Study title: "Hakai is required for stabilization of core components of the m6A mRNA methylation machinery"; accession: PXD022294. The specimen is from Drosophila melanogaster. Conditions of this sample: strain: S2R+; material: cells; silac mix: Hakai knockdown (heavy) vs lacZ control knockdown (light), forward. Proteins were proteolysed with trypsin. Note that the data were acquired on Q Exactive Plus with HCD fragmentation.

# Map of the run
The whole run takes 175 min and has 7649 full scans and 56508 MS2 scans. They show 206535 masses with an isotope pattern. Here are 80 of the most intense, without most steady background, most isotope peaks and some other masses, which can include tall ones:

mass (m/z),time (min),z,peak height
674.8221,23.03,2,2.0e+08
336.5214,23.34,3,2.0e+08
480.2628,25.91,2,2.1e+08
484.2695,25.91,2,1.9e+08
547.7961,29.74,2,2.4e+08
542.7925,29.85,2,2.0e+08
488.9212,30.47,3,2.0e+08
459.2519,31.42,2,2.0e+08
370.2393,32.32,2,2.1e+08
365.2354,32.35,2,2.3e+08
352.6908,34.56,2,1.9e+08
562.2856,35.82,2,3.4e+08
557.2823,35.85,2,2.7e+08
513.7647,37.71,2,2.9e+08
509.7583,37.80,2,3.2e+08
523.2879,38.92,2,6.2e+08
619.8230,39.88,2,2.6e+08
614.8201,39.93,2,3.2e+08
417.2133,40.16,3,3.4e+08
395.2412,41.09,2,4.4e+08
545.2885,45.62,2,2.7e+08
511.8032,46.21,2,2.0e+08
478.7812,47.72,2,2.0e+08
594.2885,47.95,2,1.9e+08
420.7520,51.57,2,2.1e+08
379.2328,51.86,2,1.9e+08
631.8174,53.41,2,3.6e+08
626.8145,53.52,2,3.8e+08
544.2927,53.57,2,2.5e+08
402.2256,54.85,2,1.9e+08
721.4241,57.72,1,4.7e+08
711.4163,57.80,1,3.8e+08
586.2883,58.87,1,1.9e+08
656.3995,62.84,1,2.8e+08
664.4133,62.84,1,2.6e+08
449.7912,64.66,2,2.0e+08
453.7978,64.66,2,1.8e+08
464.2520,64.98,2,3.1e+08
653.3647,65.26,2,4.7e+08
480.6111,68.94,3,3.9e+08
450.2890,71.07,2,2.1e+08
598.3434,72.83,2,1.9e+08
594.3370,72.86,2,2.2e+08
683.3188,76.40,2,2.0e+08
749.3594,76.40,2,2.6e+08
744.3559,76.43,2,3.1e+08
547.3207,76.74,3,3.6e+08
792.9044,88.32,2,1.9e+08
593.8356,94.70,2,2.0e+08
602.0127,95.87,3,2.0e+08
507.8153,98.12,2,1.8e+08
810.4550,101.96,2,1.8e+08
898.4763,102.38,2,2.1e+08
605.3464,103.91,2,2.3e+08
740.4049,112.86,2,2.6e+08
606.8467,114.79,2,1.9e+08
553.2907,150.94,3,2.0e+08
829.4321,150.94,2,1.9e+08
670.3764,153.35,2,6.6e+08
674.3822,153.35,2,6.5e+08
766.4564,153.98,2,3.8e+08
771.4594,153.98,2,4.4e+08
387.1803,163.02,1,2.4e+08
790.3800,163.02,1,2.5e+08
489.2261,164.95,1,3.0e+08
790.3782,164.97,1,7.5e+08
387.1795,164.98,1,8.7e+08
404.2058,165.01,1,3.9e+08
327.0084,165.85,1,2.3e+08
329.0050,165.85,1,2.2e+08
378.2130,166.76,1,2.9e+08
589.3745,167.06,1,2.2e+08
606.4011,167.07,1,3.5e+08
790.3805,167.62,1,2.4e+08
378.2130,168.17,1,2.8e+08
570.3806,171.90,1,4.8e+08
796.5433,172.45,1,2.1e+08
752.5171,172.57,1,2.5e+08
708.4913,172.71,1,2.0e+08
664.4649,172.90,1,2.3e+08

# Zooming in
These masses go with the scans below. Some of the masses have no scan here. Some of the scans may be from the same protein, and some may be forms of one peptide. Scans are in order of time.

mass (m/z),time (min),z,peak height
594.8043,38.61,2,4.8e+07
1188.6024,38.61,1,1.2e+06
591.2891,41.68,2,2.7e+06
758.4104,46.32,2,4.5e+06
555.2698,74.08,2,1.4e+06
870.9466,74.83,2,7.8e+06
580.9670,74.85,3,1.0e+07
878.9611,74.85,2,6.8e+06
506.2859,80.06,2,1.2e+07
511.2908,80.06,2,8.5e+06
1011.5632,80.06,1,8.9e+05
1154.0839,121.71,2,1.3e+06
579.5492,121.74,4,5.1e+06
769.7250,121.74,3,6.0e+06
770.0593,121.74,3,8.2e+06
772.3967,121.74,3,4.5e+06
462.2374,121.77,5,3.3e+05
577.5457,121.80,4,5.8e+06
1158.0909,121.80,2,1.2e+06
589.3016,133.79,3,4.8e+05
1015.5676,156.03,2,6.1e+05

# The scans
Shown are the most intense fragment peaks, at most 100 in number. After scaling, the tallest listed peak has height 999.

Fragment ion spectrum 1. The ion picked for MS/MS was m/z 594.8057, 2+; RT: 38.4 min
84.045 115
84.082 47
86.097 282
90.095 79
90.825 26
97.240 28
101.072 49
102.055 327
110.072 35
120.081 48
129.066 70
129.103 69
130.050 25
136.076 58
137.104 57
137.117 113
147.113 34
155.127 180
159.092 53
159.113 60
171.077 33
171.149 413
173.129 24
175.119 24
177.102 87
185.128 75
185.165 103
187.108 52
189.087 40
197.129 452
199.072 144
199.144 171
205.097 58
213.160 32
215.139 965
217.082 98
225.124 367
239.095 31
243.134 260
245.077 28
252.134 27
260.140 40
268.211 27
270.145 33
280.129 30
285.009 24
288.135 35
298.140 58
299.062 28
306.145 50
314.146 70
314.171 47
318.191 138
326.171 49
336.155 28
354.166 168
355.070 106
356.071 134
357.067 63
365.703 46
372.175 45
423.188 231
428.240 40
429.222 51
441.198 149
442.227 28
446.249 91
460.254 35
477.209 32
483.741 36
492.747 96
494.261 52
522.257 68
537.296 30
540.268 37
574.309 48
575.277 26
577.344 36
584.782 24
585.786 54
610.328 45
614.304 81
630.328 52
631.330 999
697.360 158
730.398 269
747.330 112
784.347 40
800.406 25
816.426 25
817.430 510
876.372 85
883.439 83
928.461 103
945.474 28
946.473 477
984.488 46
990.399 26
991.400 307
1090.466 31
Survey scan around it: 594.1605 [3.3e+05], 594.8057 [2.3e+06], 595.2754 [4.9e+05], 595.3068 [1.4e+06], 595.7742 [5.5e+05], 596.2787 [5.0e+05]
Peak assignments: 155.127 [y(1)], 318.191 [y(2)], 446.249 [y(3)], 574.309 [y(4)], 631.330 [y(5)], 730.398 [y(6)], 365.703 [y(6) 2+], 817.430 [y(7)], 946.473 [y(8)], 243.134 [b(2)], 372.175 [b(3)], 137.117 [y(1)-H2O], 428.240 [y(3)-H2O], 429.222 [y(3)-NH3], 614.304 [y(5)-NH3], 800.406 [y(7)-NH3], 928.461 [y(8)-H2O], 225.124 [b(2)-H2O], 354.166 [b(3)-H2O], 441.198 [b(4)-H2O], 540.268 [b(5)-H2O], 102.055 [a(1)], 215.139 [a(2)], 159.113 [int. SV-CO], 187.108 [int. SV], 189.087 [int. ES-CO], 199.072 [int. ES-H2O], 217.082 [int. ES], 314.146 [int. GQQ], 477.209 [int. GQQY], 84.045 [Imm-E-H2O], 86.097 [Imm-L/I], 101.072 [Imm-Q], 136.076 [Imm-Y]
Peptide: EIESVGQQYK[+8.0142] (0.99)
Source protein: Aspartate--tRNA ligase, cytoplasmic (AspRS, Q7K0E6)

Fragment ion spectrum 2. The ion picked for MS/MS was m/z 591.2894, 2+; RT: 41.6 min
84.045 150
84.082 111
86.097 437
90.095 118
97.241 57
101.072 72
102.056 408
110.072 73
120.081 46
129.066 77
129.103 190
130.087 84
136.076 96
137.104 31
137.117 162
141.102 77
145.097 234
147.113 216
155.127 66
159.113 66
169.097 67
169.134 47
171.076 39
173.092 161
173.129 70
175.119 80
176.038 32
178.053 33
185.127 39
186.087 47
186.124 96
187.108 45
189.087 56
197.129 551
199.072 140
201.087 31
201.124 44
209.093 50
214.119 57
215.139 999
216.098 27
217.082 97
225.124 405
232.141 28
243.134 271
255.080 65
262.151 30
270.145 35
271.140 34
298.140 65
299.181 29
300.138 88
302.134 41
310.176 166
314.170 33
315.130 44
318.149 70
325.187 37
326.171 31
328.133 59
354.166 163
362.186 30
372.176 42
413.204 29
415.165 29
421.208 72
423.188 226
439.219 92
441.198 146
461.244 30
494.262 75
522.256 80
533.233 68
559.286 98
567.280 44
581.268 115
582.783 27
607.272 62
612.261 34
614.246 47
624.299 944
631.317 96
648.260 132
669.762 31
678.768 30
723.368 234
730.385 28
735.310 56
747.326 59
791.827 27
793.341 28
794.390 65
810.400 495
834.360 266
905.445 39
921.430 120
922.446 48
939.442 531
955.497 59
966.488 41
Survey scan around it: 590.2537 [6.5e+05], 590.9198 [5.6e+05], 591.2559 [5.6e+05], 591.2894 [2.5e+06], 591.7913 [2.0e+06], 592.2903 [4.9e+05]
Against scan 1, the neutral mass is about 7.03 Da lighter. The peaks in common include scan 1's b(2) and b(3). Moved by the same mass, divided by the ion's charge: that scan's y(3) to 439.219, y(4) to 567.280, y(5) to 624.299, y(6) to 723.368, y(6) 2+ to 362.186.
Peak assignments: 147.113 [y(1)], 310.176 [y(2)], 439.219 [y(3)], 567.280 [y(4)], 624.299 [y(5)], 723.368 [y(6)], 362.186 [y(6) 2+], 810.400 [y(7)], 939.442 [y(8)], 243.134 [b(2)], 372.176 [b(3)], 129.103 [y(1)-H2O], 130.087 [y(1)-NH3], 421.208 [y(3)-H2O], 607.272 [y(5)-NH3], 921.430 [y(8)-H2O], 225.124 [b(2)-H2O], 354.166 [b(3)-H2O], 441.198 [b(4)-H2O], 102.056 [a(1)], 215.139 [a(2)], 159.113 [int. SV-CO], 169.097 [int. SV-H2O], 186.087 [int. GQ], 187.108 [int. SV], 189.087 [int. ES-CO], 199.072 [int. ES-H2O], 217.082 [int. ES], 315.130 [int. GQQ[+0.9840]], 84.045 [Imm-E-H2O], 84.082 [Imm-K-NH3], 86.097 [Imm-L/I], 101.072 [Imm-Q], 136.076 [Imm-Y]
Peptide: EIESVGQQ[+0.9840]YK (0.95)
Source protein: Aspartate--tRNA ligase, cytoplasmic (AspRS, Q7K0E6)

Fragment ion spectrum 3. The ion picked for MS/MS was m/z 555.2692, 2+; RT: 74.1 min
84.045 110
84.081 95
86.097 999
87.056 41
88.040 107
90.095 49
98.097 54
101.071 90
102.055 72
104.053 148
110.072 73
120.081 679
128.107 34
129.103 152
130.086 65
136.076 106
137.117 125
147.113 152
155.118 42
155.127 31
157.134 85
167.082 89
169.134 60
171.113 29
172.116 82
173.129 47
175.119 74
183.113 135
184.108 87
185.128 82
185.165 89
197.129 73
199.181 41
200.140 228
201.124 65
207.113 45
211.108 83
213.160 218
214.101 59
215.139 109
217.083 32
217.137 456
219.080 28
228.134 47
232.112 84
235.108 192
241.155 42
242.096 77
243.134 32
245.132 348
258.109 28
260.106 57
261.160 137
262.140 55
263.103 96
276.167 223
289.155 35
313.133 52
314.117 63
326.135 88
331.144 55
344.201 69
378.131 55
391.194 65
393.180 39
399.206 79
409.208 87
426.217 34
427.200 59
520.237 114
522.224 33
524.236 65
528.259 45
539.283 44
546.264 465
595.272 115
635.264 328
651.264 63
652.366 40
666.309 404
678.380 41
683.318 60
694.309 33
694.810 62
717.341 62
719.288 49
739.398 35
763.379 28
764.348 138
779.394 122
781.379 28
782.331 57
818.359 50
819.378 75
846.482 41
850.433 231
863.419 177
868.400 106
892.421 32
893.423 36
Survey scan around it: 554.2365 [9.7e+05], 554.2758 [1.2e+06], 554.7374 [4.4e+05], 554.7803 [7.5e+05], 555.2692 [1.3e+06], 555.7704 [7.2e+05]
Peak assignments: 147.113 [y(1)], 262.140 [y(2)], 409.208 [y(3)], 524.236 [y(4)], 595.272 [y(5)], 666.309 [y(6)], 779.394 [y(7)], 850.433 [y(8)], 260.106 [b(2)], 331.144 [b(3)], 129.103 [y(1)-H2O], 130.086 [y(1)-NH3], 391.194 [y(3)-H2O], 242.096 [b(2)-H2O], 313.133 [b(3)-H2O], 314.117 [b(3)-NH3], 426.217 [b(4)-H2O], 427.200 [b(4)-NH3], 683.318 [b(7)-H2O], 101.071 [a(1)], 232.112 [a(2)], 546.264 [precursor-H2O 2+], 258.109 [int. AAD], 378.131 [int. DFD], 84.045 [Imm-Q-NH3], 84.081 [Imm-K-NH3], 86.097 [Imm-L/I], 88.040 [Imm-D], 104.053 [Imm-M], 120.081 [Imm-F]
Peptide: QMAIAADFDK (0.99)
Source protein: Aspartate--tRNA ligase, cytoplasmic (AspRS, Q7K0E6)

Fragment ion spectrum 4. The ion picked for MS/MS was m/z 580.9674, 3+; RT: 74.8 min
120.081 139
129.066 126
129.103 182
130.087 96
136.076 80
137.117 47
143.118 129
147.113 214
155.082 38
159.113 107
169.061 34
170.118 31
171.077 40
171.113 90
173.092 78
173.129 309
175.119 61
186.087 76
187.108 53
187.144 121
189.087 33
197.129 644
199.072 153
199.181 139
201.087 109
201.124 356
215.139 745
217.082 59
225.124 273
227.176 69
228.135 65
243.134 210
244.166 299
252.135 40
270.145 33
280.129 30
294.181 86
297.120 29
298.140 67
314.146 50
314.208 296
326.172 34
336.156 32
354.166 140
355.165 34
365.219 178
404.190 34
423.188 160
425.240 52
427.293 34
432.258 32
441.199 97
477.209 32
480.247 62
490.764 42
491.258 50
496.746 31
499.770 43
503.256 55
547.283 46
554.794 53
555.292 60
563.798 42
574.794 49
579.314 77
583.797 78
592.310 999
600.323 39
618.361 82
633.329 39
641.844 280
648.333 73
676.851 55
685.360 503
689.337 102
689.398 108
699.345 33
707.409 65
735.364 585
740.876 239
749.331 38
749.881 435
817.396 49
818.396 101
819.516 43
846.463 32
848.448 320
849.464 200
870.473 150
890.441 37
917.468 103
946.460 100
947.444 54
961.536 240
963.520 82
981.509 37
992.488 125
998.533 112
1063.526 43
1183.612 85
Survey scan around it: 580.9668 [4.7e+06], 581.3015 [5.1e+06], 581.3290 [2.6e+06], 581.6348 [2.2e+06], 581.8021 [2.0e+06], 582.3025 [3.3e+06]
Against scan 1, this peptide measures about 552.28 Da heavier. The peaks in common include scan 1's b(2). Moved by the same mass, divided by the ion's charge: that scan's y(1) to 707.409 (y(6) here), y(2) to 870.473 (y(7) here), y(3) to 998.533 (y(8) here), y(5) to 1183.612 (y(10) here), y(6) 2+ to 641.844 (y(11) 2+ here).
Peak assignments: 147.113 [y(1)], 294.181 [y(2)], 365.219 [y(3)], 480.247 [y(4)], 579.314 [y(5)], 707.409 [y(6)], 870.473 [y(7)], 998.533 [y(8)], 499.770 [y(8) 2+], 563.798 [y(9) 2+], 1183.612 [y(10)], 592.310 [y(10) 2+], 641.844 [y(11) 2+], 685.360 [y(12) 2+], 749.881 [y(13) 2+], 243.134 [b(2)], 129.103 [y(1)-H2O], 130.087 [y(1)-NH3], 689.398 [y(6)-H2O], 981.509 [y(8)-NH3], 490.764 [y(8)-H2O 2+], 491.258 [y(8)-NH3 2+], 554.794 [y(9)-H2O 2+], 583.797 [y(10)-NH3 2+], 633.329 [y(11)-NH3 2+], 676.851 [y(12)-NH3 2+], 740.876 [y(13)-H2O 2+], 225.124 [b(2)-H2O], 354.166 [b(3)-H2O], 441.199 [b(4)-H2O], 215.139 [a(2)], 159.113 [int. SV-CO], 186.087 [int. GQ], 187.108 [int. SV], 189.087 [int. ES-CO], 199.072 [int. ES-H2O], 217.082 [int. ES], 314.146 [int. GQQ], 477.209 [int. GQQY], 120.081 [Imm-F], 136.076 [Imm-Y], 555.292 [y(9)-H2O 2+ isotope]
Peptide: EIESVGQQYKVDAFK (0.99)
Source protein: Aspartate--tRNA ligase, cytoplasmic (AspRS, Q7K0E6)
Likely interfering peptide: SILISTDVASR (2+), giving 175.119 [y(1)], 201.124 [b(2)], 314.208 [b(3)], 427.293 [b(4)], 432.258 [y(4)], 547.283 [y(5)], 648.333 [y(6)], 735.364 [y(7)], 848.448 [y(8)], 961.536 [y(9)]

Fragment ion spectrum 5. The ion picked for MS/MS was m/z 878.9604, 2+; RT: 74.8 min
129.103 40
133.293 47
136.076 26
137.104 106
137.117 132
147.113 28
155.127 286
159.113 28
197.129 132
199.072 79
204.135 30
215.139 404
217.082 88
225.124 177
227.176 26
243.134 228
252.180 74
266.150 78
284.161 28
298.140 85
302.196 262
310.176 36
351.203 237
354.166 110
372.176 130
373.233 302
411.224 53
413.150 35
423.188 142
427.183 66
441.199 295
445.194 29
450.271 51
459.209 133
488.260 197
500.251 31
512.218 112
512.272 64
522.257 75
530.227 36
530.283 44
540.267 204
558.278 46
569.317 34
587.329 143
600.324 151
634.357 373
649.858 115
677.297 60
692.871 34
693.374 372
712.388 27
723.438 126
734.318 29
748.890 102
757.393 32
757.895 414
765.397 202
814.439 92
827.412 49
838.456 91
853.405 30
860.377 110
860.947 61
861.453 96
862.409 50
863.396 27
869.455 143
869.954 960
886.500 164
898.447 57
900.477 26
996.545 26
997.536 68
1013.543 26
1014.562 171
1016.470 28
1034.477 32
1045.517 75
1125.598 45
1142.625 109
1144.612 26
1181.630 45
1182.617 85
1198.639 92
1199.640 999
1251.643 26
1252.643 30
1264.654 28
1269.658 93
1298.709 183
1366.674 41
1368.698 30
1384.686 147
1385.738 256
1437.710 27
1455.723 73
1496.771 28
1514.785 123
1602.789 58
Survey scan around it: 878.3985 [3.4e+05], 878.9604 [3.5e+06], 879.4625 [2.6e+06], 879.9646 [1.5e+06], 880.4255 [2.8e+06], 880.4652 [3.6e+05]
Against scan 4, this peptide measures about 16.03 Da heavier. Recurring here: that scan's b(2). Moved by the same mass, divided by the ion's charge: that scan's y(6) to 723.438, y(7) to 886.500, y(8) to 1014.562, y(10) to 1199.640, y(10) 2+ to 600.324.
Peak assignments: 155.127 [y(1)], 302.196 [y(2)], 373.233 [y(3)], 488.260 [y(4)], 587.329 [y(5)], 723.438 [y(6)], 886.500 [y(7)], 1014.562 [y(8)], 1142.625 [y(9)], 1199.640 [y(10)], 600.324 [y(10) 2+], 1298.709 [y(11)], 649.858 [y(11) 2+], 1385.738 [y(12)], 693.374 [y(12) 2+], 1514.785 [y(13)], 757.895 [y(13) 2+], 814.439 [y(14) 2+], 243.134 [b(2)], 372.176 [b(3)], 459.209 [b(4)], 558.278 [b(5)], 1034.477 [b(9)], 1269.658 [b(11)], 1384.686 [b(12)], 1455.723 [b(13)], 1602.789 [b(14)], 137.117 [y(1)-H2O], 569.317 [y(5)-H2O], 996.545 [y(8)-H2O], 997.536 [y(8)-NH3], 1125.598 [y(9)-NH3], 1181.630 [y(10)-H2O], 1182.617 [y(10)-NH3], 1496.771 [y(13)-H2O], 748.890 [y(13)-H2O 2+], 225.124 [b(2)-H2O], 354.166 [b(3)-H2O], 441.199 [b(4)-H2O], 540.267 [b(5)-H2O], 853.405 [b(8)-H2O], 1016.470 [b(9)-H2O], 1251.643 [b(11)-H2O], 1366.674 [b(12)-H2O], 1437.710 [b(13)-H2O], 215.139 [a(2)], 530.283 [a(5)], 869.954 [precursor-H2O 2+], 199.072 [int. ES-H2O], 217.082 [int. ES], 136.076 [Imm-Y], 1252.643 [b(11)-H2O isotope]
Peptide: EIESVGQQYK[+8.0142]VDAFK[+8.0142] (0.99)
Source protein: Aspartate--tRNA ligase, cytoplasmic (AspRS, Q7K0E6)

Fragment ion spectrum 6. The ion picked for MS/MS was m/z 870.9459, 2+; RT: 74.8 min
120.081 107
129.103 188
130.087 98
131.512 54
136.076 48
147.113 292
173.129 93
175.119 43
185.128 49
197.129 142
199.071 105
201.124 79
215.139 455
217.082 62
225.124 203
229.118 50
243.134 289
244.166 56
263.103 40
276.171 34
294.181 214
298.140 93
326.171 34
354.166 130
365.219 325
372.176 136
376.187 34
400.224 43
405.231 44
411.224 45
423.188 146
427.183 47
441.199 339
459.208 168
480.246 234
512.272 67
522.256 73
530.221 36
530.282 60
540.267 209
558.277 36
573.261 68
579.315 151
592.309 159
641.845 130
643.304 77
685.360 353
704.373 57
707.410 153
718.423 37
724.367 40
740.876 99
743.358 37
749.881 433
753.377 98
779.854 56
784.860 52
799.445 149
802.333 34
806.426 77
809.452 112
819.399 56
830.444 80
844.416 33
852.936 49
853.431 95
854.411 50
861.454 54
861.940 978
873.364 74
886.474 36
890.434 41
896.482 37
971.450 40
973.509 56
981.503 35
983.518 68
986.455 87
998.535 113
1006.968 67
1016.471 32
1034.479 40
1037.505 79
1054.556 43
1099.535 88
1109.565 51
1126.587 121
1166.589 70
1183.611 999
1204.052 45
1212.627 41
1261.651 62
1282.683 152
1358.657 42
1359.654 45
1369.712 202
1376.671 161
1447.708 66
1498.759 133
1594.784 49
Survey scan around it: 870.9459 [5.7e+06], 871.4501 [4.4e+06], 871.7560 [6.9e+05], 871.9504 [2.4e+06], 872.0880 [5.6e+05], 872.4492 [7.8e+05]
The same neutral mass as scan 4, at another charge and at about the same time. The peaks in common include scan 4's y(5), y(6), y(8), y(10), y(10) 2+, y(11) 2+, y(12) 2+ and y(13) 2+.
Peak assignments: 147.113 [y(1)], 294.181 [y(2)], 365.219 [y(3)], 480.246 [y(4)], 579.315 [y(5)], 707.410 [y(6)], 998.535 [y(8)], 1126.587 [y(9)], 1183.611 [y(10)], 592.309 [y(10) 2+], 1282.683 [y(11)], 641.845 [y(11) 2+], 1369.712 [y(12)], 685.360 [y(12) 2+], 1498.759 [y(13)], 749.881 [y(13) 2+], 806.426 [y(14) 2+], 243.134 [b(2)], 372.176 [b(3)], 459.208 [b(4)], 558.277 [b(5)], 743.358 [b(7)], 1034.479 [b(9)], 1261.651 [b(11)], 1376.671 [b(12)], 1447.708 [b(13)], 1594.784 [b(14)], 129.103 [y(1)-H2O], 130.087 [y(1)-NH3], 276.171 [y(2)-H2O], 981.503 [y(8)-NH3], 1109.565 [y(9)-NH3], 1166.589 [y(10)-NH3], 740.876 [y(13)-H2O 2+], 225.124 [b(2)-H2O], 354.166 [b(3)-H2O], 441.199 [b(4)-H2O], 540.267 [b(5)-H2O], 1016.471 [b(9)-H2O], 1358.657 [b(12)-H2O], 1359.654 [b(12)-NH3], 215.139 [a(2)], 530.282 [a(5)], 861.940 [precursor-H2O 2+], 199.071 [int. ES-H2O], 217.082 [int. ES], 120.081 [Imm-F], 136.076 [Imm-Y]
Peptide: EIESVGQQYKVDAFK (0.99)
Source protein: Aspartate--tRNA ligase, cytoplasmic (AspRS, Q7K0E6)

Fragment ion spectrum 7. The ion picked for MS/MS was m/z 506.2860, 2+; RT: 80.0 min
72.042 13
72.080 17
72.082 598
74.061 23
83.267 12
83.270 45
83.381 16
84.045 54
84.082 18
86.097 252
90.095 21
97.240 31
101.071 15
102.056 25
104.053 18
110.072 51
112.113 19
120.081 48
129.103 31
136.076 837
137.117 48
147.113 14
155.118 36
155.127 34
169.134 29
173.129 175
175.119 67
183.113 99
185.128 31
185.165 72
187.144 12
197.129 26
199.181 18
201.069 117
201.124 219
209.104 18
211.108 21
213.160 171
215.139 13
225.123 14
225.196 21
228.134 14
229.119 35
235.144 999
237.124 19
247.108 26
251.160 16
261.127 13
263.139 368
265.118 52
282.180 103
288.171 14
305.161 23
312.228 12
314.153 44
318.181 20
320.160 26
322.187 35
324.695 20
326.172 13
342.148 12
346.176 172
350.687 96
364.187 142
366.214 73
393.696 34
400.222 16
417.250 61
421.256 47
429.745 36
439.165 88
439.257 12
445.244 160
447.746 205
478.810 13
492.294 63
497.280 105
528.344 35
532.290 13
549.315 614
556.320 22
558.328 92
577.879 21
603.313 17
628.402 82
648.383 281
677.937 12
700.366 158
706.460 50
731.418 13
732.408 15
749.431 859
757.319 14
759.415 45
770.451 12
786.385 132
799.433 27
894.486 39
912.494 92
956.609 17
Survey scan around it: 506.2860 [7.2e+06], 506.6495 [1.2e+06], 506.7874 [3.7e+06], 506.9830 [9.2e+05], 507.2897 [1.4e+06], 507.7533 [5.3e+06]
Peak assignments: 175.119 [y(1)], 322.187 [y(2)], 421.256 [y(3)], 492.294 [y(4)], 549.315 [y(5)], 648.383 [y(6)], 324.695 [y(6) 2+], 749.431 [y(7)], 912.494 [y(8)], 263.139 [b(2)], 364.187 [b(3)], 305.161 [y(2)-NH3], 532.290 [y(5)-NH3], 731.418 [y(7)-H2O], 732.408 [y(7)-NH3], 366.214 [y(7)-H2O 2+], 894.486 [y(8)-H2O], 447.746 [y(8)-H2O 2+], 346.176 [b(3)-H2O], 445.244 [b(4)-H2O], 235.144 [a(2)], 497.280 [precursor-H2O 2+], 173.129 [int. TV-CO], 183.113 [int. TV-H2O], 201.124 [int. TV], 228.134 [int. VGA], 237.124 [int. YT-CO], 247.108 [int. YT-H2O], 265.118 [int. YT], 318.181 [int. AVF], 72.082 [Imm-V], 74.061 [Imm-T], 120.081 [Imm-F], 136.076 [Imm-Y]
Peptide: VYTVGAVFR (0.99)
Source protein: Aspartate--tRNA ligase, cytoplasmic (AspRS, Q7K0E6)

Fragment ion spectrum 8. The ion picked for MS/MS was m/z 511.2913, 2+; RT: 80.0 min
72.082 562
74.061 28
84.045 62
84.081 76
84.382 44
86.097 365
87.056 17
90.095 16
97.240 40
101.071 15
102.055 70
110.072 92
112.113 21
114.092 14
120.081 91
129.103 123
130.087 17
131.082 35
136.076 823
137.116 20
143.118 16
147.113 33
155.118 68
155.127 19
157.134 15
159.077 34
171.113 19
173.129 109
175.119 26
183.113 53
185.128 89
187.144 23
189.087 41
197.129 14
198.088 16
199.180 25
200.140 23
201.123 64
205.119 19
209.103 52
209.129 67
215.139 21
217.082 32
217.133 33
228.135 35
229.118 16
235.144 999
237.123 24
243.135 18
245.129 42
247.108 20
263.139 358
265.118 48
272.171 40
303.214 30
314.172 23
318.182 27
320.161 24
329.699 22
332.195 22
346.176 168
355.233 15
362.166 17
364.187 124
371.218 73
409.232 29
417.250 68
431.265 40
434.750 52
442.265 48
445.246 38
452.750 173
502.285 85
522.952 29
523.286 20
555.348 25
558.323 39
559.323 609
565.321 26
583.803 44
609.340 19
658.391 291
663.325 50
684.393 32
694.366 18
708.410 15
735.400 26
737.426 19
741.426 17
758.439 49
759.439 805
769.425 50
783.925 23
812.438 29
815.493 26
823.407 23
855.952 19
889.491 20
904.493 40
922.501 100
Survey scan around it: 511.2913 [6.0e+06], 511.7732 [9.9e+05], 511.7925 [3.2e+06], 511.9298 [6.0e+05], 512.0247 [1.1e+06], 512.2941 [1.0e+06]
Against scan 7, this peptide measures about 10.01 Da heavier. Recurring here: scan 7's b(2) and b(3). Shifted by that mass: scan 7's y(1) to 185.128, y(2) to 332.195, y(3) to 431.265, y(5) to 559.323, y(6) to 658.391.
Peak assignments: 185.128 [y(1)], 332.195 [y(2)], 431.265 [y(3)], 559.323 [y(5)], 658.391 [y(6)], 329.699 [y(6) 2+], 759.439 [y(7)], 922.501 [y(8)], 263.139 [b(2)], 364.187 [b(3)], 741.426 [y(7)-H2O], 371.218 [y(7)-H2O 2+], 904.493 [y(8)-H2O], 452.750 [y(8)-H2O 2+], 245.129 [b(2)-H2O], 346.176 [b(3)-H2O], 445.246 [b(4)-H2O], 235.144 [a(2)], 502.285 [precursor-H2O 2+], 143.118 [int. AV-CO], 171.113 [int. AV], 173.129 [int. TV-CO], 183.113 [int. TV-H2O], 201.123 [int. TV], 228.135 [int. VGA], 237.123 [int. YT-CO], 247.108 [int. YT-H2O], 265.118 [int. YT], 318.182 [int. AVF], 72.082 [Imm-V], 74.061 [Imm-T], 120.081 [Imm-F], 136.076 [Imm-Y]
Peptide: VYTVGAVFR[+10.0083] (0.99)
Source protein: Aspartate--tRNA ligase, cytoplasmic (AspRS, Q7K0E6)

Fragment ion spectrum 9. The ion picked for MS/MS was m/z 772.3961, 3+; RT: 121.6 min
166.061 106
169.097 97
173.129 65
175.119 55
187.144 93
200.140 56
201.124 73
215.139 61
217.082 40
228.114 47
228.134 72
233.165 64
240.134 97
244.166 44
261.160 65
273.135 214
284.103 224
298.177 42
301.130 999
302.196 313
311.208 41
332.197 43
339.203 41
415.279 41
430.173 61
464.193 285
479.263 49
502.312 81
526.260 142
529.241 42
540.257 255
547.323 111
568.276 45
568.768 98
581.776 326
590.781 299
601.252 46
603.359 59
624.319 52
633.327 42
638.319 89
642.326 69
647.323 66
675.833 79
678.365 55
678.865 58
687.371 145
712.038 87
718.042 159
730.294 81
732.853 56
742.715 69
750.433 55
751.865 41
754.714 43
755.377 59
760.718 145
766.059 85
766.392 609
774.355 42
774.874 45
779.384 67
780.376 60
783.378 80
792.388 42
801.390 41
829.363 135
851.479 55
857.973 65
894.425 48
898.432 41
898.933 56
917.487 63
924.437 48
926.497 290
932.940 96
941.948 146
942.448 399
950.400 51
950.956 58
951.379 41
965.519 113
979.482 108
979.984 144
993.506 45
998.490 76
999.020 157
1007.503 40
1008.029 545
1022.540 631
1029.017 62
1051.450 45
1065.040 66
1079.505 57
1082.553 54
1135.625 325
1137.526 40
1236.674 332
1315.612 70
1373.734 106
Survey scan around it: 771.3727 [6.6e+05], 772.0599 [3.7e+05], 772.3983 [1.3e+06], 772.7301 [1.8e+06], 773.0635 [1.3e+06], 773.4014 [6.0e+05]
Peak assignments: 302.196 [y(2)], 415.279 [y(3)], 502.312 [y(4)], 603.359 [y(5)], 750.433 [y(6)], 851.479 [y(7)], 965.519 [y(8)], 1022.540 [y(9)], 1135.625 [y(10)], 1236.674 [y(11)], 1373.734 [y(12)], 687.371 [y(12) 2+], 857.973 [y(15) 2+], 926.497 [y(16) 2+], 1008.029 [y(17) 2+], 718.042 [y(18) 3+], 301.130 [b(2)], 464.193 [b(3)], 601.252 [b(4)], 730.294 [b(5)], 829.363 [b(6)], 942.448 [b(7)], 1079.505 [b(8)], 540.257 [b(8) 2+], 590.781 [b(9) 2+], 647.323 [b(10) 2+], 675.833 [b(11) 2+], 732.853 [b(12) 2+], 783.378 [b(13) 2+], 950.956 [b(16) 2+], 1007.503 [b(17) 2+], 678.365 [y(12)-H2O 2+], 917.487 [y(16)-H2O 2+], 999.020 [y(17)-H2O 2+], 924.437 [b(7)-H2O], 581.776 [b(9)-H2O 2+], 638.319 [b(10)-H2O 2+], 898.432 [b(15)-H2O 2+], 941.948 [b(16)-H2O 2+], 998.490 [b(17)-H2O 2+], 273.135 [a(2)], 766.392 [precursor-H2O 3+], 173.129 [int. SI-CO], 187.144 [int. TI-CO], 201.124 [int. SI], 215.139 [int. TI], 233.165 [int. IF-CO], 261.160 [int. IF], 430.173 [int. YHE], 479.263 [int. HEVL], 529.241 [int. YHEV], 678.865 [y(12)-H2O 2+ isotope], 898.933 [b(15)-H2O 2+ isotope]
Peptide: YHYHEVLHTIGNTFTSIFK[+8.0142] (0.99)
Source protein: Aspartate--tRNA ligase, cytoplasmic (AspRS, Q7K0E6)

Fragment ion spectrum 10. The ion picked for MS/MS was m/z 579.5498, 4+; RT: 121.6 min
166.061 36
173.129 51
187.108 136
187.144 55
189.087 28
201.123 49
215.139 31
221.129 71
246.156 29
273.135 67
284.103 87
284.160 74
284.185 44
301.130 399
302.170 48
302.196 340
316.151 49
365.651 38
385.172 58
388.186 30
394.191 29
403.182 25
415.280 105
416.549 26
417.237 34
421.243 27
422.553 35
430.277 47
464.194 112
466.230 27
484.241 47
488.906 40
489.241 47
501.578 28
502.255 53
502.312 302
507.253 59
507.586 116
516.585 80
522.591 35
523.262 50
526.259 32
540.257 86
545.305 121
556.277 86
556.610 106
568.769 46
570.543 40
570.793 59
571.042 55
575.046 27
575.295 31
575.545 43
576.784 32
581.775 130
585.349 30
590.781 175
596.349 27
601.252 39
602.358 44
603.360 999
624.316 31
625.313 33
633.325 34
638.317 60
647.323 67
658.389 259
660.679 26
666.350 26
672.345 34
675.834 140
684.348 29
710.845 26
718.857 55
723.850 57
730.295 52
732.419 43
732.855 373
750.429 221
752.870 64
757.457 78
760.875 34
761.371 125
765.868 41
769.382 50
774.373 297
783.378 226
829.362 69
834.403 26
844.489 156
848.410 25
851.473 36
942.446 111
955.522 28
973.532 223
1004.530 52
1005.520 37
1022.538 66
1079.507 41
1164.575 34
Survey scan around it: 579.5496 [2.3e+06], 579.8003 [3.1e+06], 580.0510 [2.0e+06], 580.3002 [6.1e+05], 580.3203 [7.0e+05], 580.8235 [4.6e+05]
The same neutral mass as scan 9, at another charge and at about the same time. Recurring here: that scan's b(13) 2+, y(2), y(3), y(4), y(5), y(6), y(7) and y(9).
Peak assignments: 302.196 [y(2)], 415.280 [y(3)], 502.312 [y(4)], 603.360 [y(5)], 750.429 [y(6)], 851.473 [y(7)], 1022.538 [y(9)], 301.130 [b(2)], 464.194 [b(3)], 601.252 [b(4)], 730.295 [b(5)], 365.651 [b(5) 2+], 829.362 [b(6)], 942.446 [b(7)], 1079.507 [b(8)], 540.257 [b(8) 2+], 590.781 [b(9) 2+], 394.191 [b(9) 3+], 647.323 [b(10) 2+], 675.834 [b(11) 2+], 732.855 [b(12) 2+], 488.906 [b(12) 3+], 783.378 [b(13) 2+], 522.591 [b(13) 3+], 284.185 [y(2)-H2O], 585.349 [y(5)-H2O], 732.419 [y(6)-H2O], 417.237 [y(7)-H2O 2+], 1004.530 [y(9)-H2O], 1005.520 [y(9)-NH3], 581.775 [b(9)-H2O 2+], 638.317 [b(10)-H2O 2+], 723.850 [b(12)-H2O 2+], 774.373 [b(13)-H2O 2+], 273.135 [a(2)], 575.046 [precursor-H2O 4+], 575.295 [precursor-NH3 4+], 173.129 [int. SI-CO], 187.144 [int. TI-CO], 189.087 [int. TS], 201.123 [int. SI], 215.139 [int. TI], 284.160 [int. TSI-H2O], 302.170 [int. TSI], 489.241 [b(12) 3+ isotope], 575.545 [precursor-NH3 4+ isotope]
Peptide: YHYHEVLHTIGNTFTSIFK[+8.0142] (0.99)
Source protein: Aspartate--tRNA ligase, cytoplasmic (AspRS, Q7K0E6)

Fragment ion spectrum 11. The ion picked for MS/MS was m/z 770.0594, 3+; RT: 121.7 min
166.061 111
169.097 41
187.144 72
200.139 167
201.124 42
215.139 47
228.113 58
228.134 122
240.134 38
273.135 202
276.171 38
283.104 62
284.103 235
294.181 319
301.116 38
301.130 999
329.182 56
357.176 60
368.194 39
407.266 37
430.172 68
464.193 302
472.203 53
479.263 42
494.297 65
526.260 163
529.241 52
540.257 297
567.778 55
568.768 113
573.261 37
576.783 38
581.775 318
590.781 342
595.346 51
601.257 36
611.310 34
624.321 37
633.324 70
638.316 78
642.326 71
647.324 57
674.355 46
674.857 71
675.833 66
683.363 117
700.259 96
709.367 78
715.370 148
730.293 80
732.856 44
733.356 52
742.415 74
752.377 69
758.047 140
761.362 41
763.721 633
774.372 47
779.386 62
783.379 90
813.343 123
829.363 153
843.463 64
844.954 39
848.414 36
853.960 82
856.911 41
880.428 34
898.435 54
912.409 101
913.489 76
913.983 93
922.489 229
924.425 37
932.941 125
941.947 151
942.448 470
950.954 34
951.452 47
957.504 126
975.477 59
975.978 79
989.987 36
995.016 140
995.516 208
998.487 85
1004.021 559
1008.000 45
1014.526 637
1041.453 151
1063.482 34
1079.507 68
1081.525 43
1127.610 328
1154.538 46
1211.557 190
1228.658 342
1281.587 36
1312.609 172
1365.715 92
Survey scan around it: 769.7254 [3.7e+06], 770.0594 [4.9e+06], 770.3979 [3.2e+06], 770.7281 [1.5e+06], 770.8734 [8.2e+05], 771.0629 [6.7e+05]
Peak assignments: 294.181 [y(2)], 407.266 [y(3)], 494.297 [y(4)], 595.346 [y(5)], 742.415 [y(6)], 843.463 [y(7)], 957.504 [y(8)], 1014.526 [y(9)], 1127.610 [y(10)], 1228.658 [y(11)], 1365.715 [y(12)], 683.363 [y(12) 2+], 853.960 [y(15) 2+], 922.489 [y(16) 2+], 1004.021 [y(17) 2+], 715.370 [y(18) 3+], 301.130 [b(2)], 464.193 [b(3)], 601.257 [b(4)], 730.293 [b(5)], 829.363 [b(6)], 942.448 [b(7)], 1079.507 [b(8)], 540.257 [b(8) 2+], 590.781 [b(9) 2+], 647.324 [b(10) 2+], 675.833 [b(11) 2+], 732.856 [b(12) 2+], 783.379 [b(13) 2+], 856.911 [b(14) 2+], 950.954 [b(16) 2+], 276.171 [y(2)-H2O], 674.355 [y(12)-H2O 2+], 844.954 [y(15)-H2O 2+], 913.489 [y(16)-H2O 2+], 913.983 [y(16)-NH3 2+], 995.016 [y(17)-H2O 2+], 995.516 [y(17)-NH3 2+], 581.775 [b(9)-H2O 2+], 638.316 [b(10)-H2O 2+], 774.372 [b(13)-H2O 2+], 898.435 [b(15)-H2O 2+], 941.947 [b(16)-H2O 2+], 998.487 [b(17)-H2O 2+], 273.135 [a(2)], 573.261 [a(4)], 763.721 [precursor-H2O 3+], 187.144 [int. TI-CO], 201.124 [int. SI], 215.139 [int. TI], 430.172 [int. YHE], 479.263 [int. HEVL], 529.241 [int. YHEV], 674.857 [y(12)-H2O 2+ isotope], 733.356 [b(12) 2+ isotope], 951.452 [b(16) 2+ isotope]
Peptide: YHYHEVLHTIGNTFTSIFK at M+1 (0.99)
Source protein: Aspartate--tRNA ligase, cytoplasmic (AspRS, Q7K0E6)

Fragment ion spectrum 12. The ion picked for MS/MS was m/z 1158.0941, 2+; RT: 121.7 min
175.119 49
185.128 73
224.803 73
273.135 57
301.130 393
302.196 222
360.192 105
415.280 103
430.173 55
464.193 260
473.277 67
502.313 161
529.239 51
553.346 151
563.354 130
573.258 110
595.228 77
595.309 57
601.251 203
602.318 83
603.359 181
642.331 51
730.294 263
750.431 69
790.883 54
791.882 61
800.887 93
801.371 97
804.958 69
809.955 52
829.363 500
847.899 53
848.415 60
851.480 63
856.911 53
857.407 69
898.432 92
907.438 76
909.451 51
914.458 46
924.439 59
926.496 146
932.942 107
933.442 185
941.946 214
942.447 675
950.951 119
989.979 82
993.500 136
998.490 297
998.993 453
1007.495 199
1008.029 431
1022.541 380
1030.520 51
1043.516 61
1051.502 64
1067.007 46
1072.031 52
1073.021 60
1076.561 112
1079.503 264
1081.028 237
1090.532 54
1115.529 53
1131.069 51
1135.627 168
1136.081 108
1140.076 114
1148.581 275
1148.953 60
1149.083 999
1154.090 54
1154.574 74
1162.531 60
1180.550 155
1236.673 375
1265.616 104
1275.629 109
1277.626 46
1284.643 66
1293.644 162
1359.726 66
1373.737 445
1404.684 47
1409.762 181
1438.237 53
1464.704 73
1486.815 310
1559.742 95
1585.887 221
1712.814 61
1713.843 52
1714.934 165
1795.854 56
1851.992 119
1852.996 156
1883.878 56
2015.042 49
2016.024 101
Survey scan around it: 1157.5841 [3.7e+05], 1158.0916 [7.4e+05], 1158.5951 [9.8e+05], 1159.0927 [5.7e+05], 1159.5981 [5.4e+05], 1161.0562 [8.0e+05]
Same neutral mass as scan 10, in a different charge state and at about the same time. The peaks in common include scan 10's b(8), y(2), y(3), y(4), y(5), y(6), y(7) and y(9).
Peak assignments: 302.196 [y(2)], 415.280 [y(3)], 502.313 [y(4)], 603.359 [y(5)], 750.431 [y(6)], 851.480 [y(7)], 1022.541 [y(9)], 1135.627 [y(10)], 1236.673 [y(11)], 1373.737 [y(12)], 1486.815 [y(13)], 1585.887 [y(14)], 1714.934 [y(15)], 1851.992 [y(16)], 926.496 [y(16) 2+], 2015.042 [y(17)], 1008.029 [y(17) 2+], 1076.561 [y(18) 2+], 301.130 [b(2)], 464.193 [b(3)], 601.251 [b(4)], 730.294 [b(5)], 829.363 [b(6)], 942.447 [b(7)], 1079.503 [b(8)], 1180.550 [b(9)], 1293.644 [b(10)], 1464.704 [b(12)], 1712.814 [b(14)], 856.911 [b(14) 2+], 907.438 [b(15) 2+], 950.951 [b(16) 2+], 1007.495 [b(17) 2+], 1081.028 [b(18) 2+], 924.439 [b(7)-H2O], 1275.629 [b(10)-H2O], 1795.854 [b(15)-H2O], 898.432 [b(15)-H2O 2+], 1883.878 [b(16)-NH3], 941.946 [b(16)-H2O 2+], 998.490 [b(17)-H2O 2+], 1072.031 [b(18)-H2O 2+], 273.135 [a(2)], 573.258 [a(4)], 801.371 [a(6)], 914.458 [a(7)], 1149.083 [precursor-H2O 2+], 430.173 [int. YHE], 529.239 [int. YHEV], 857.407 [b(14) 2+ isotope], 998.993 [b(17)-H2O 2+ isotope], 1852.996 [y(16) isotope]
Peptide: YHYHEVLHTIGNTFTSIFK[+8.0142] (0.99)
Source protein: Aspartate--tRNA ligase, cytoplasmic (AspRS, Q7K0E6)

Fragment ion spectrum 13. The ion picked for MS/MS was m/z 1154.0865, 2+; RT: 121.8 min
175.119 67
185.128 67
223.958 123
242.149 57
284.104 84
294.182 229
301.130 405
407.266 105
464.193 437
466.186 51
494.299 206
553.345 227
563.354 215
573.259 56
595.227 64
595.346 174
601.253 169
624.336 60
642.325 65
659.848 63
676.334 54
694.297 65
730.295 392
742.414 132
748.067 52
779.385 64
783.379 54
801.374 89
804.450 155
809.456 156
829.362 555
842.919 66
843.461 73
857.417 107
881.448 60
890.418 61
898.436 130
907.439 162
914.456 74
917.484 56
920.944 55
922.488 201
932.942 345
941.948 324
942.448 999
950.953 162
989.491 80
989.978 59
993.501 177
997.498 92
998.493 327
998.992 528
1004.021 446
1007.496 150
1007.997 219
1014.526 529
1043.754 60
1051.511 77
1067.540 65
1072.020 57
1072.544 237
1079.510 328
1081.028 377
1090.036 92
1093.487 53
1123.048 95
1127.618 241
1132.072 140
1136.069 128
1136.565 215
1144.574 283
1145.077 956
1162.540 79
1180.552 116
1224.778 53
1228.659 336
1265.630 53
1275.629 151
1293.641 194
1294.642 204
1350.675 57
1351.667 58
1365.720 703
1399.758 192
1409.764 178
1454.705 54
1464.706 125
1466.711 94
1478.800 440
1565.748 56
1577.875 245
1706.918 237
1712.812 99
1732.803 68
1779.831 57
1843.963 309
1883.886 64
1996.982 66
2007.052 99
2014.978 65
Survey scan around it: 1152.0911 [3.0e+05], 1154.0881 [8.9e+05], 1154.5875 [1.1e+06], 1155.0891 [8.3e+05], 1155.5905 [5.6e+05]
Compared with scan 9, the neutral mass is about 8.01 Da lighter. Shared peaks include scan 9's b(4), b(5), b(6), b(7), b(8), b(13) 2+, b(16) 2+ and b(17) 2+. Shifted by that mass: scan 9's y(2) to 294.182, y(3) to 407.266, y(4) to 494.299, y(5) to 595.346, y(6) to 742.414.
Peak assignments: 294.182 [y(2)], 407.266 [y(3)], 494.299 [y(4)], 595.346 [y(5)], 742.414 [y(6)], 843.461 [y(7)], 1014.526 [y(9)], 1127.618 [y(10)], 1228.659 [y(11)], 1365.720 [y(12)], 1478.800 [y(13)], 1577.875 [y(14)], 1706.918 [y(15)], 1843.963 [y(16)], 922.488 [y(16) 2+], 2007.052 [y(17)], 1004.021 [y(17) 2+], 1072.544 [y(18) 2+], 301.130 [b(2)], 464.193 [b(3)], 601.253 [b(4)], 730.295 [b(5)], 829.362 [b(6)], 942.448 [b(7)], 1079.510 [b(8)], 1180.552 [b(9)], 1293.641 [b(10)], 1464.706 [b(12)], 1565.748 [b(13)], 783.379 [b(13) 2+], 1712.812 [b(14)], 907.439 [b(15) 2+], 950.953 [b(16) 2+], 1007.496 [b(17) 2+], 1081.028 [b(18) 2+], 997.498 [y(9)-NH3], 1162.540 [b(9)-H2O], 1275.629 [b(10)-H2O], 898.436 [b(15)-H2O 2+], 1883.886 [b(16)-NH3], 941.948 [b(16)-H2O 2+], 998.493 [b(17)-H2O 2+], 1072.020 [b(18)-H2O 2+], 573.259 [a(4)], 801.374 [a(6)], 914.456 [a(7)], 1051.511 [a(8)], 1145.077 [precursor-H2O 2+], 998.992 [b(17)-H2O 2+ isotope], 1007.997 [b(17) 2+ isotope], 1294.642 [b(10) isotope]
Peptide: YHYHEVLHTIGNTFTSIFK (0.99)
Source protein: Aspartate--tRNA ligase, cytoplasmic (AspRS, Q7K0E6)

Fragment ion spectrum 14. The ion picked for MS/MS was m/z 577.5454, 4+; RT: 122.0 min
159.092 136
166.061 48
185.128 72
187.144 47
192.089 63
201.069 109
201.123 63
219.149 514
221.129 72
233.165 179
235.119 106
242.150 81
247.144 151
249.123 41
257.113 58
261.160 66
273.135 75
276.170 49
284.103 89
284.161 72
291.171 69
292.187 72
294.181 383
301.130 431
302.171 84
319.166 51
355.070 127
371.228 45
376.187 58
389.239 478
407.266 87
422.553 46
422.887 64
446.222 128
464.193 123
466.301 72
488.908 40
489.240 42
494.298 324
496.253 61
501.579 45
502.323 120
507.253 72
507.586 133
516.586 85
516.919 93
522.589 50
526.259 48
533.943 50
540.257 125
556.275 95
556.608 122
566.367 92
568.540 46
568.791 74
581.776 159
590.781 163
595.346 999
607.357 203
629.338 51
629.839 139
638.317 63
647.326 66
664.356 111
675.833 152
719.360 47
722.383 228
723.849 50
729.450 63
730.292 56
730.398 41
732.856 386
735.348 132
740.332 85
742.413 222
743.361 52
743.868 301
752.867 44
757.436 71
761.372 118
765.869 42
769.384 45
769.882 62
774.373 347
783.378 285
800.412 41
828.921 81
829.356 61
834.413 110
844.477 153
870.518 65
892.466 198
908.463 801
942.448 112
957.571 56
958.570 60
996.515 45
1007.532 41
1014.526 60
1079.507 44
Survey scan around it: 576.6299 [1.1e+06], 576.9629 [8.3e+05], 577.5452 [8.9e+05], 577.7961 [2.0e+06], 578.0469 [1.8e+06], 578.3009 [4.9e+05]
The same neutral mass as scan 13, at another charge and at about the same time. Recurring here: that scan's b(8), b(13) 2+, y(2), y(3), y(4), y(5), y(6) and y(9).
Peak assignments: 294.181 [y(2)], 407.266 [y(3)], 494.298 [y(4)], 595.346 [y(5)], 742.413 [y(6)], 1014.526 [y(9)], 301.130 [b(2)], 464.193 [b(3)], 730.292 [b(5)], 829.356 [b(6)], 942.448 [b(7)], 1079.507 [b(8)], 540.257 [b(8) 2+], 590.781 [b(9) 2+], 647.326 [b(10) 2+], 675.833 [b(11) 2+], 732.856 [b(12) 2+], 488.908 [b(12) 3+], 783.378 [b(13) 2+], 522.589 [b(13) 3+], 276.170 [y(2)-H2O], 996.515 [y(9)-H2O], 581.776 [b(9)-H2O 2+], 638.317 [b(10)-H2O 2+], 723.849 [b(12)-H2O 2+], 774.373 [b(13)-H2O 2+], 273.135 [a(2)], 284.161 [int. TSI-H2O], 302.171 [int. TSI], 489.240 [b(12) 3+ isotope]
Peptide: YHYHEVLHTIGNTFTSIFK (0.99)
Source protein: Aspartate--tRNA ligase, cytoplasmic (AspRS, Q7K0E6)

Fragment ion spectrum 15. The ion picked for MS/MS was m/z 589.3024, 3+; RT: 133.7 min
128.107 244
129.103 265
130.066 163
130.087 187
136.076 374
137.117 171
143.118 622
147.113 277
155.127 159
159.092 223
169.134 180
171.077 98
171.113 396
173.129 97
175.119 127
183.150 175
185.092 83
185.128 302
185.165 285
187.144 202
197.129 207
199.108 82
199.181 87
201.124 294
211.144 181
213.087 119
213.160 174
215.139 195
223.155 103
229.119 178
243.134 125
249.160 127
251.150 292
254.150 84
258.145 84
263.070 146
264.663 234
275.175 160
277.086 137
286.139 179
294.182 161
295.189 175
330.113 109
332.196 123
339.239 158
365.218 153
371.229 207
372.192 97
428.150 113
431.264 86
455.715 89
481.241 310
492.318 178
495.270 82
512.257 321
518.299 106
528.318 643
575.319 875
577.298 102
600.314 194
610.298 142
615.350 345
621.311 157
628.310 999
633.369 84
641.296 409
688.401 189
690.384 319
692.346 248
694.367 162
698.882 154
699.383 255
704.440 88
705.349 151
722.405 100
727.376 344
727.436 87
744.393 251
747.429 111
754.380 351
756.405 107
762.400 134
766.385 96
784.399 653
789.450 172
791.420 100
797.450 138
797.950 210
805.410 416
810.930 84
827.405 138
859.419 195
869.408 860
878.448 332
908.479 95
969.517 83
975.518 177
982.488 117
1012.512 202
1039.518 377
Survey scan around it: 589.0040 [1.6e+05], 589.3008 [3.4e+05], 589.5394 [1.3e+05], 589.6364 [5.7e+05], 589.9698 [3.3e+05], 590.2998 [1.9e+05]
Peak assignments: 147.113 [y(1)], 294.182 [y(2)], 365.218 [y(3)], 512.257 [y(4)], 641.296 [y(5)], 754.380 [y(6)], 869.408 [y(7)], 982.488 [y(8)], 1039.518 [y(9)], 251.150 [b(2)], 481.241 [b(4)], 628.310 [b(5)], 727.376 [b(6)], 784.399 [b(7)], 1012.512 [b(9)], 129.103 [y(1)-H2O], 130.087 [y(1)-NH3], 577.298 [y(5)-CH4SO], 690.384 [y(6)-CH4SO], 805.410 [y(7)-CH4SO], 975.518 [y(9)-CH4SO], 610.298 [b(5)-H2O], 766.385 [b(7)-H2O], 223.155 [a(2)], 600.314 [a(5)], 699.383 [a(6)], 756.405 [a(7)], 286.139 [int. GLD]
Peptide: HLTEFVGLDLEM[+15.9949]AFK (0.99)
Source protein: Aspartate--tRNA ligase, cytoplasmic (AspRS, Q7K0E6)

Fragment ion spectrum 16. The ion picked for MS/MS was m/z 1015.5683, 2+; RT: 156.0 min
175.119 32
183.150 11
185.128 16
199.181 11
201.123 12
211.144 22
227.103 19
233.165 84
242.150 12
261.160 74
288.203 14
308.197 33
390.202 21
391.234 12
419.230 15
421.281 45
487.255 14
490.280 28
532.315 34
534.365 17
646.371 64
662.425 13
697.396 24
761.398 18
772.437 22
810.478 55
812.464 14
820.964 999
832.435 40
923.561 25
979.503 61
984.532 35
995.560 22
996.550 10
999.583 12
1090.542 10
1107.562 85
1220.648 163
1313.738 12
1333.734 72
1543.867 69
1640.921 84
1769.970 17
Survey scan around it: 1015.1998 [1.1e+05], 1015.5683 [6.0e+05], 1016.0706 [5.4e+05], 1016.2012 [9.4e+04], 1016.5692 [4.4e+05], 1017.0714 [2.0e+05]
Peak assignments: 175.119 [y(1)], 288.203 [y(2)], 490.280 [y(4)], 646.371 [y(6)], 761.398 [y(7)], 832.435 [y(8)], 979.503 [y(9)], 1107.562 [y(10)], 1220.648 [y(11)], 1333.734 [y(12)], 1543.867 [y(14)], 772.437 [y(14) 2+], 1640.921 [y(15)], 820.964 [y(15) 2+], 1769.970 [y(16)], 261.160 [b(2)], 390.202 [b(3)], 487.255 [b(4)], 697.396 [b(6)], 810.478 [b(7)], 923.561 [b(8)], 1090.542 [y(10)-NH3], 233.165 [a(2)], 183.150 [int. PL-CO], 211.144 [int. PL], 227.103 [int. EP], 242.150 [int. LQ], 308.197 [int. PPL], 421.281 [int. PPLI], 534.365 [int. PPLIL], 662.425 [int. PPLILQ]
Peptide: FLEPPLILQFADGVAMLR (0.99)
Source protein: Aspartate--tRNA ligase, cytoplasmic (AspRS, Q7K0E6)

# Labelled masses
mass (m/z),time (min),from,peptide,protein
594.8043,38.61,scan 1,EIESVGQQYK[+8.0142],AspRS
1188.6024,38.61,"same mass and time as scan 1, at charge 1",EIESVGQQYK[+8.0142],AspRS
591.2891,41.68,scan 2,EIESVGQQ[+0.9840]YK,AspRS
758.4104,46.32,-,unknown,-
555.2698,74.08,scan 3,QMAIAADFDK,AspRS
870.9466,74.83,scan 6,EIESVGQQYKVDAFK,AspRS
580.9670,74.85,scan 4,EIESVGQQYKVDAFK,AspRS
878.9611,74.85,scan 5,EIESVGQQYK[+8.0142]VDAFK[+8.0142],AspRS
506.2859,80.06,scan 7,VYTVGAVFR,AspRS
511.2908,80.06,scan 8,VYTVGAVFR[+10.0083],AspRS
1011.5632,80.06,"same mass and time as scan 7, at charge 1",VYTVGAVFR,AspRS
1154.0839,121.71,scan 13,YHYHEVLHTIGNTFTSIFK,AspRS
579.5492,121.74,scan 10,YHYHEVLHTIGNTFTSIFK[+8.0142],AspRS
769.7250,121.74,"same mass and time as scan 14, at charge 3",YHYHEVLHTIGNTFTSIFK,AspRS
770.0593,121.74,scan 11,YHYHEVLHTIGNTFTSIFK at M+1,AspRS
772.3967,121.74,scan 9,YHYHEVLHTIGNTFTSIFK[+8.0142],AspRS
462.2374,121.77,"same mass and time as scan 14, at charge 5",YHYHEVLHTIGNTFTSIFK,AspRS
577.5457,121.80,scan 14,YHYHEVLHTIGNTFTSIFK,AspRS
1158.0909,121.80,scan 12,YHYHEVLHTIGNTFTSIFK[+8.0142],AspRS
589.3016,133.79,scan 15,HLTEFVGLDLEM[+15.9949]AFK,AspRS
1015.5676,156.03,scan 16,FLEPPLILQFADGVAMLR,AspRS

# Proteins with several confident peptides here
- Scans 1, 2, 3, 4, 5, 6, 7, 8, 9, 10, 11, 12, 13, 14, 15 and 16: 7 peptides of Aspartate--tRNA ligase, cytoplasmic (AspRS, Q7K0E6). These scans cover residues 285-303, 312-345 and 354-386 of its 531 residues.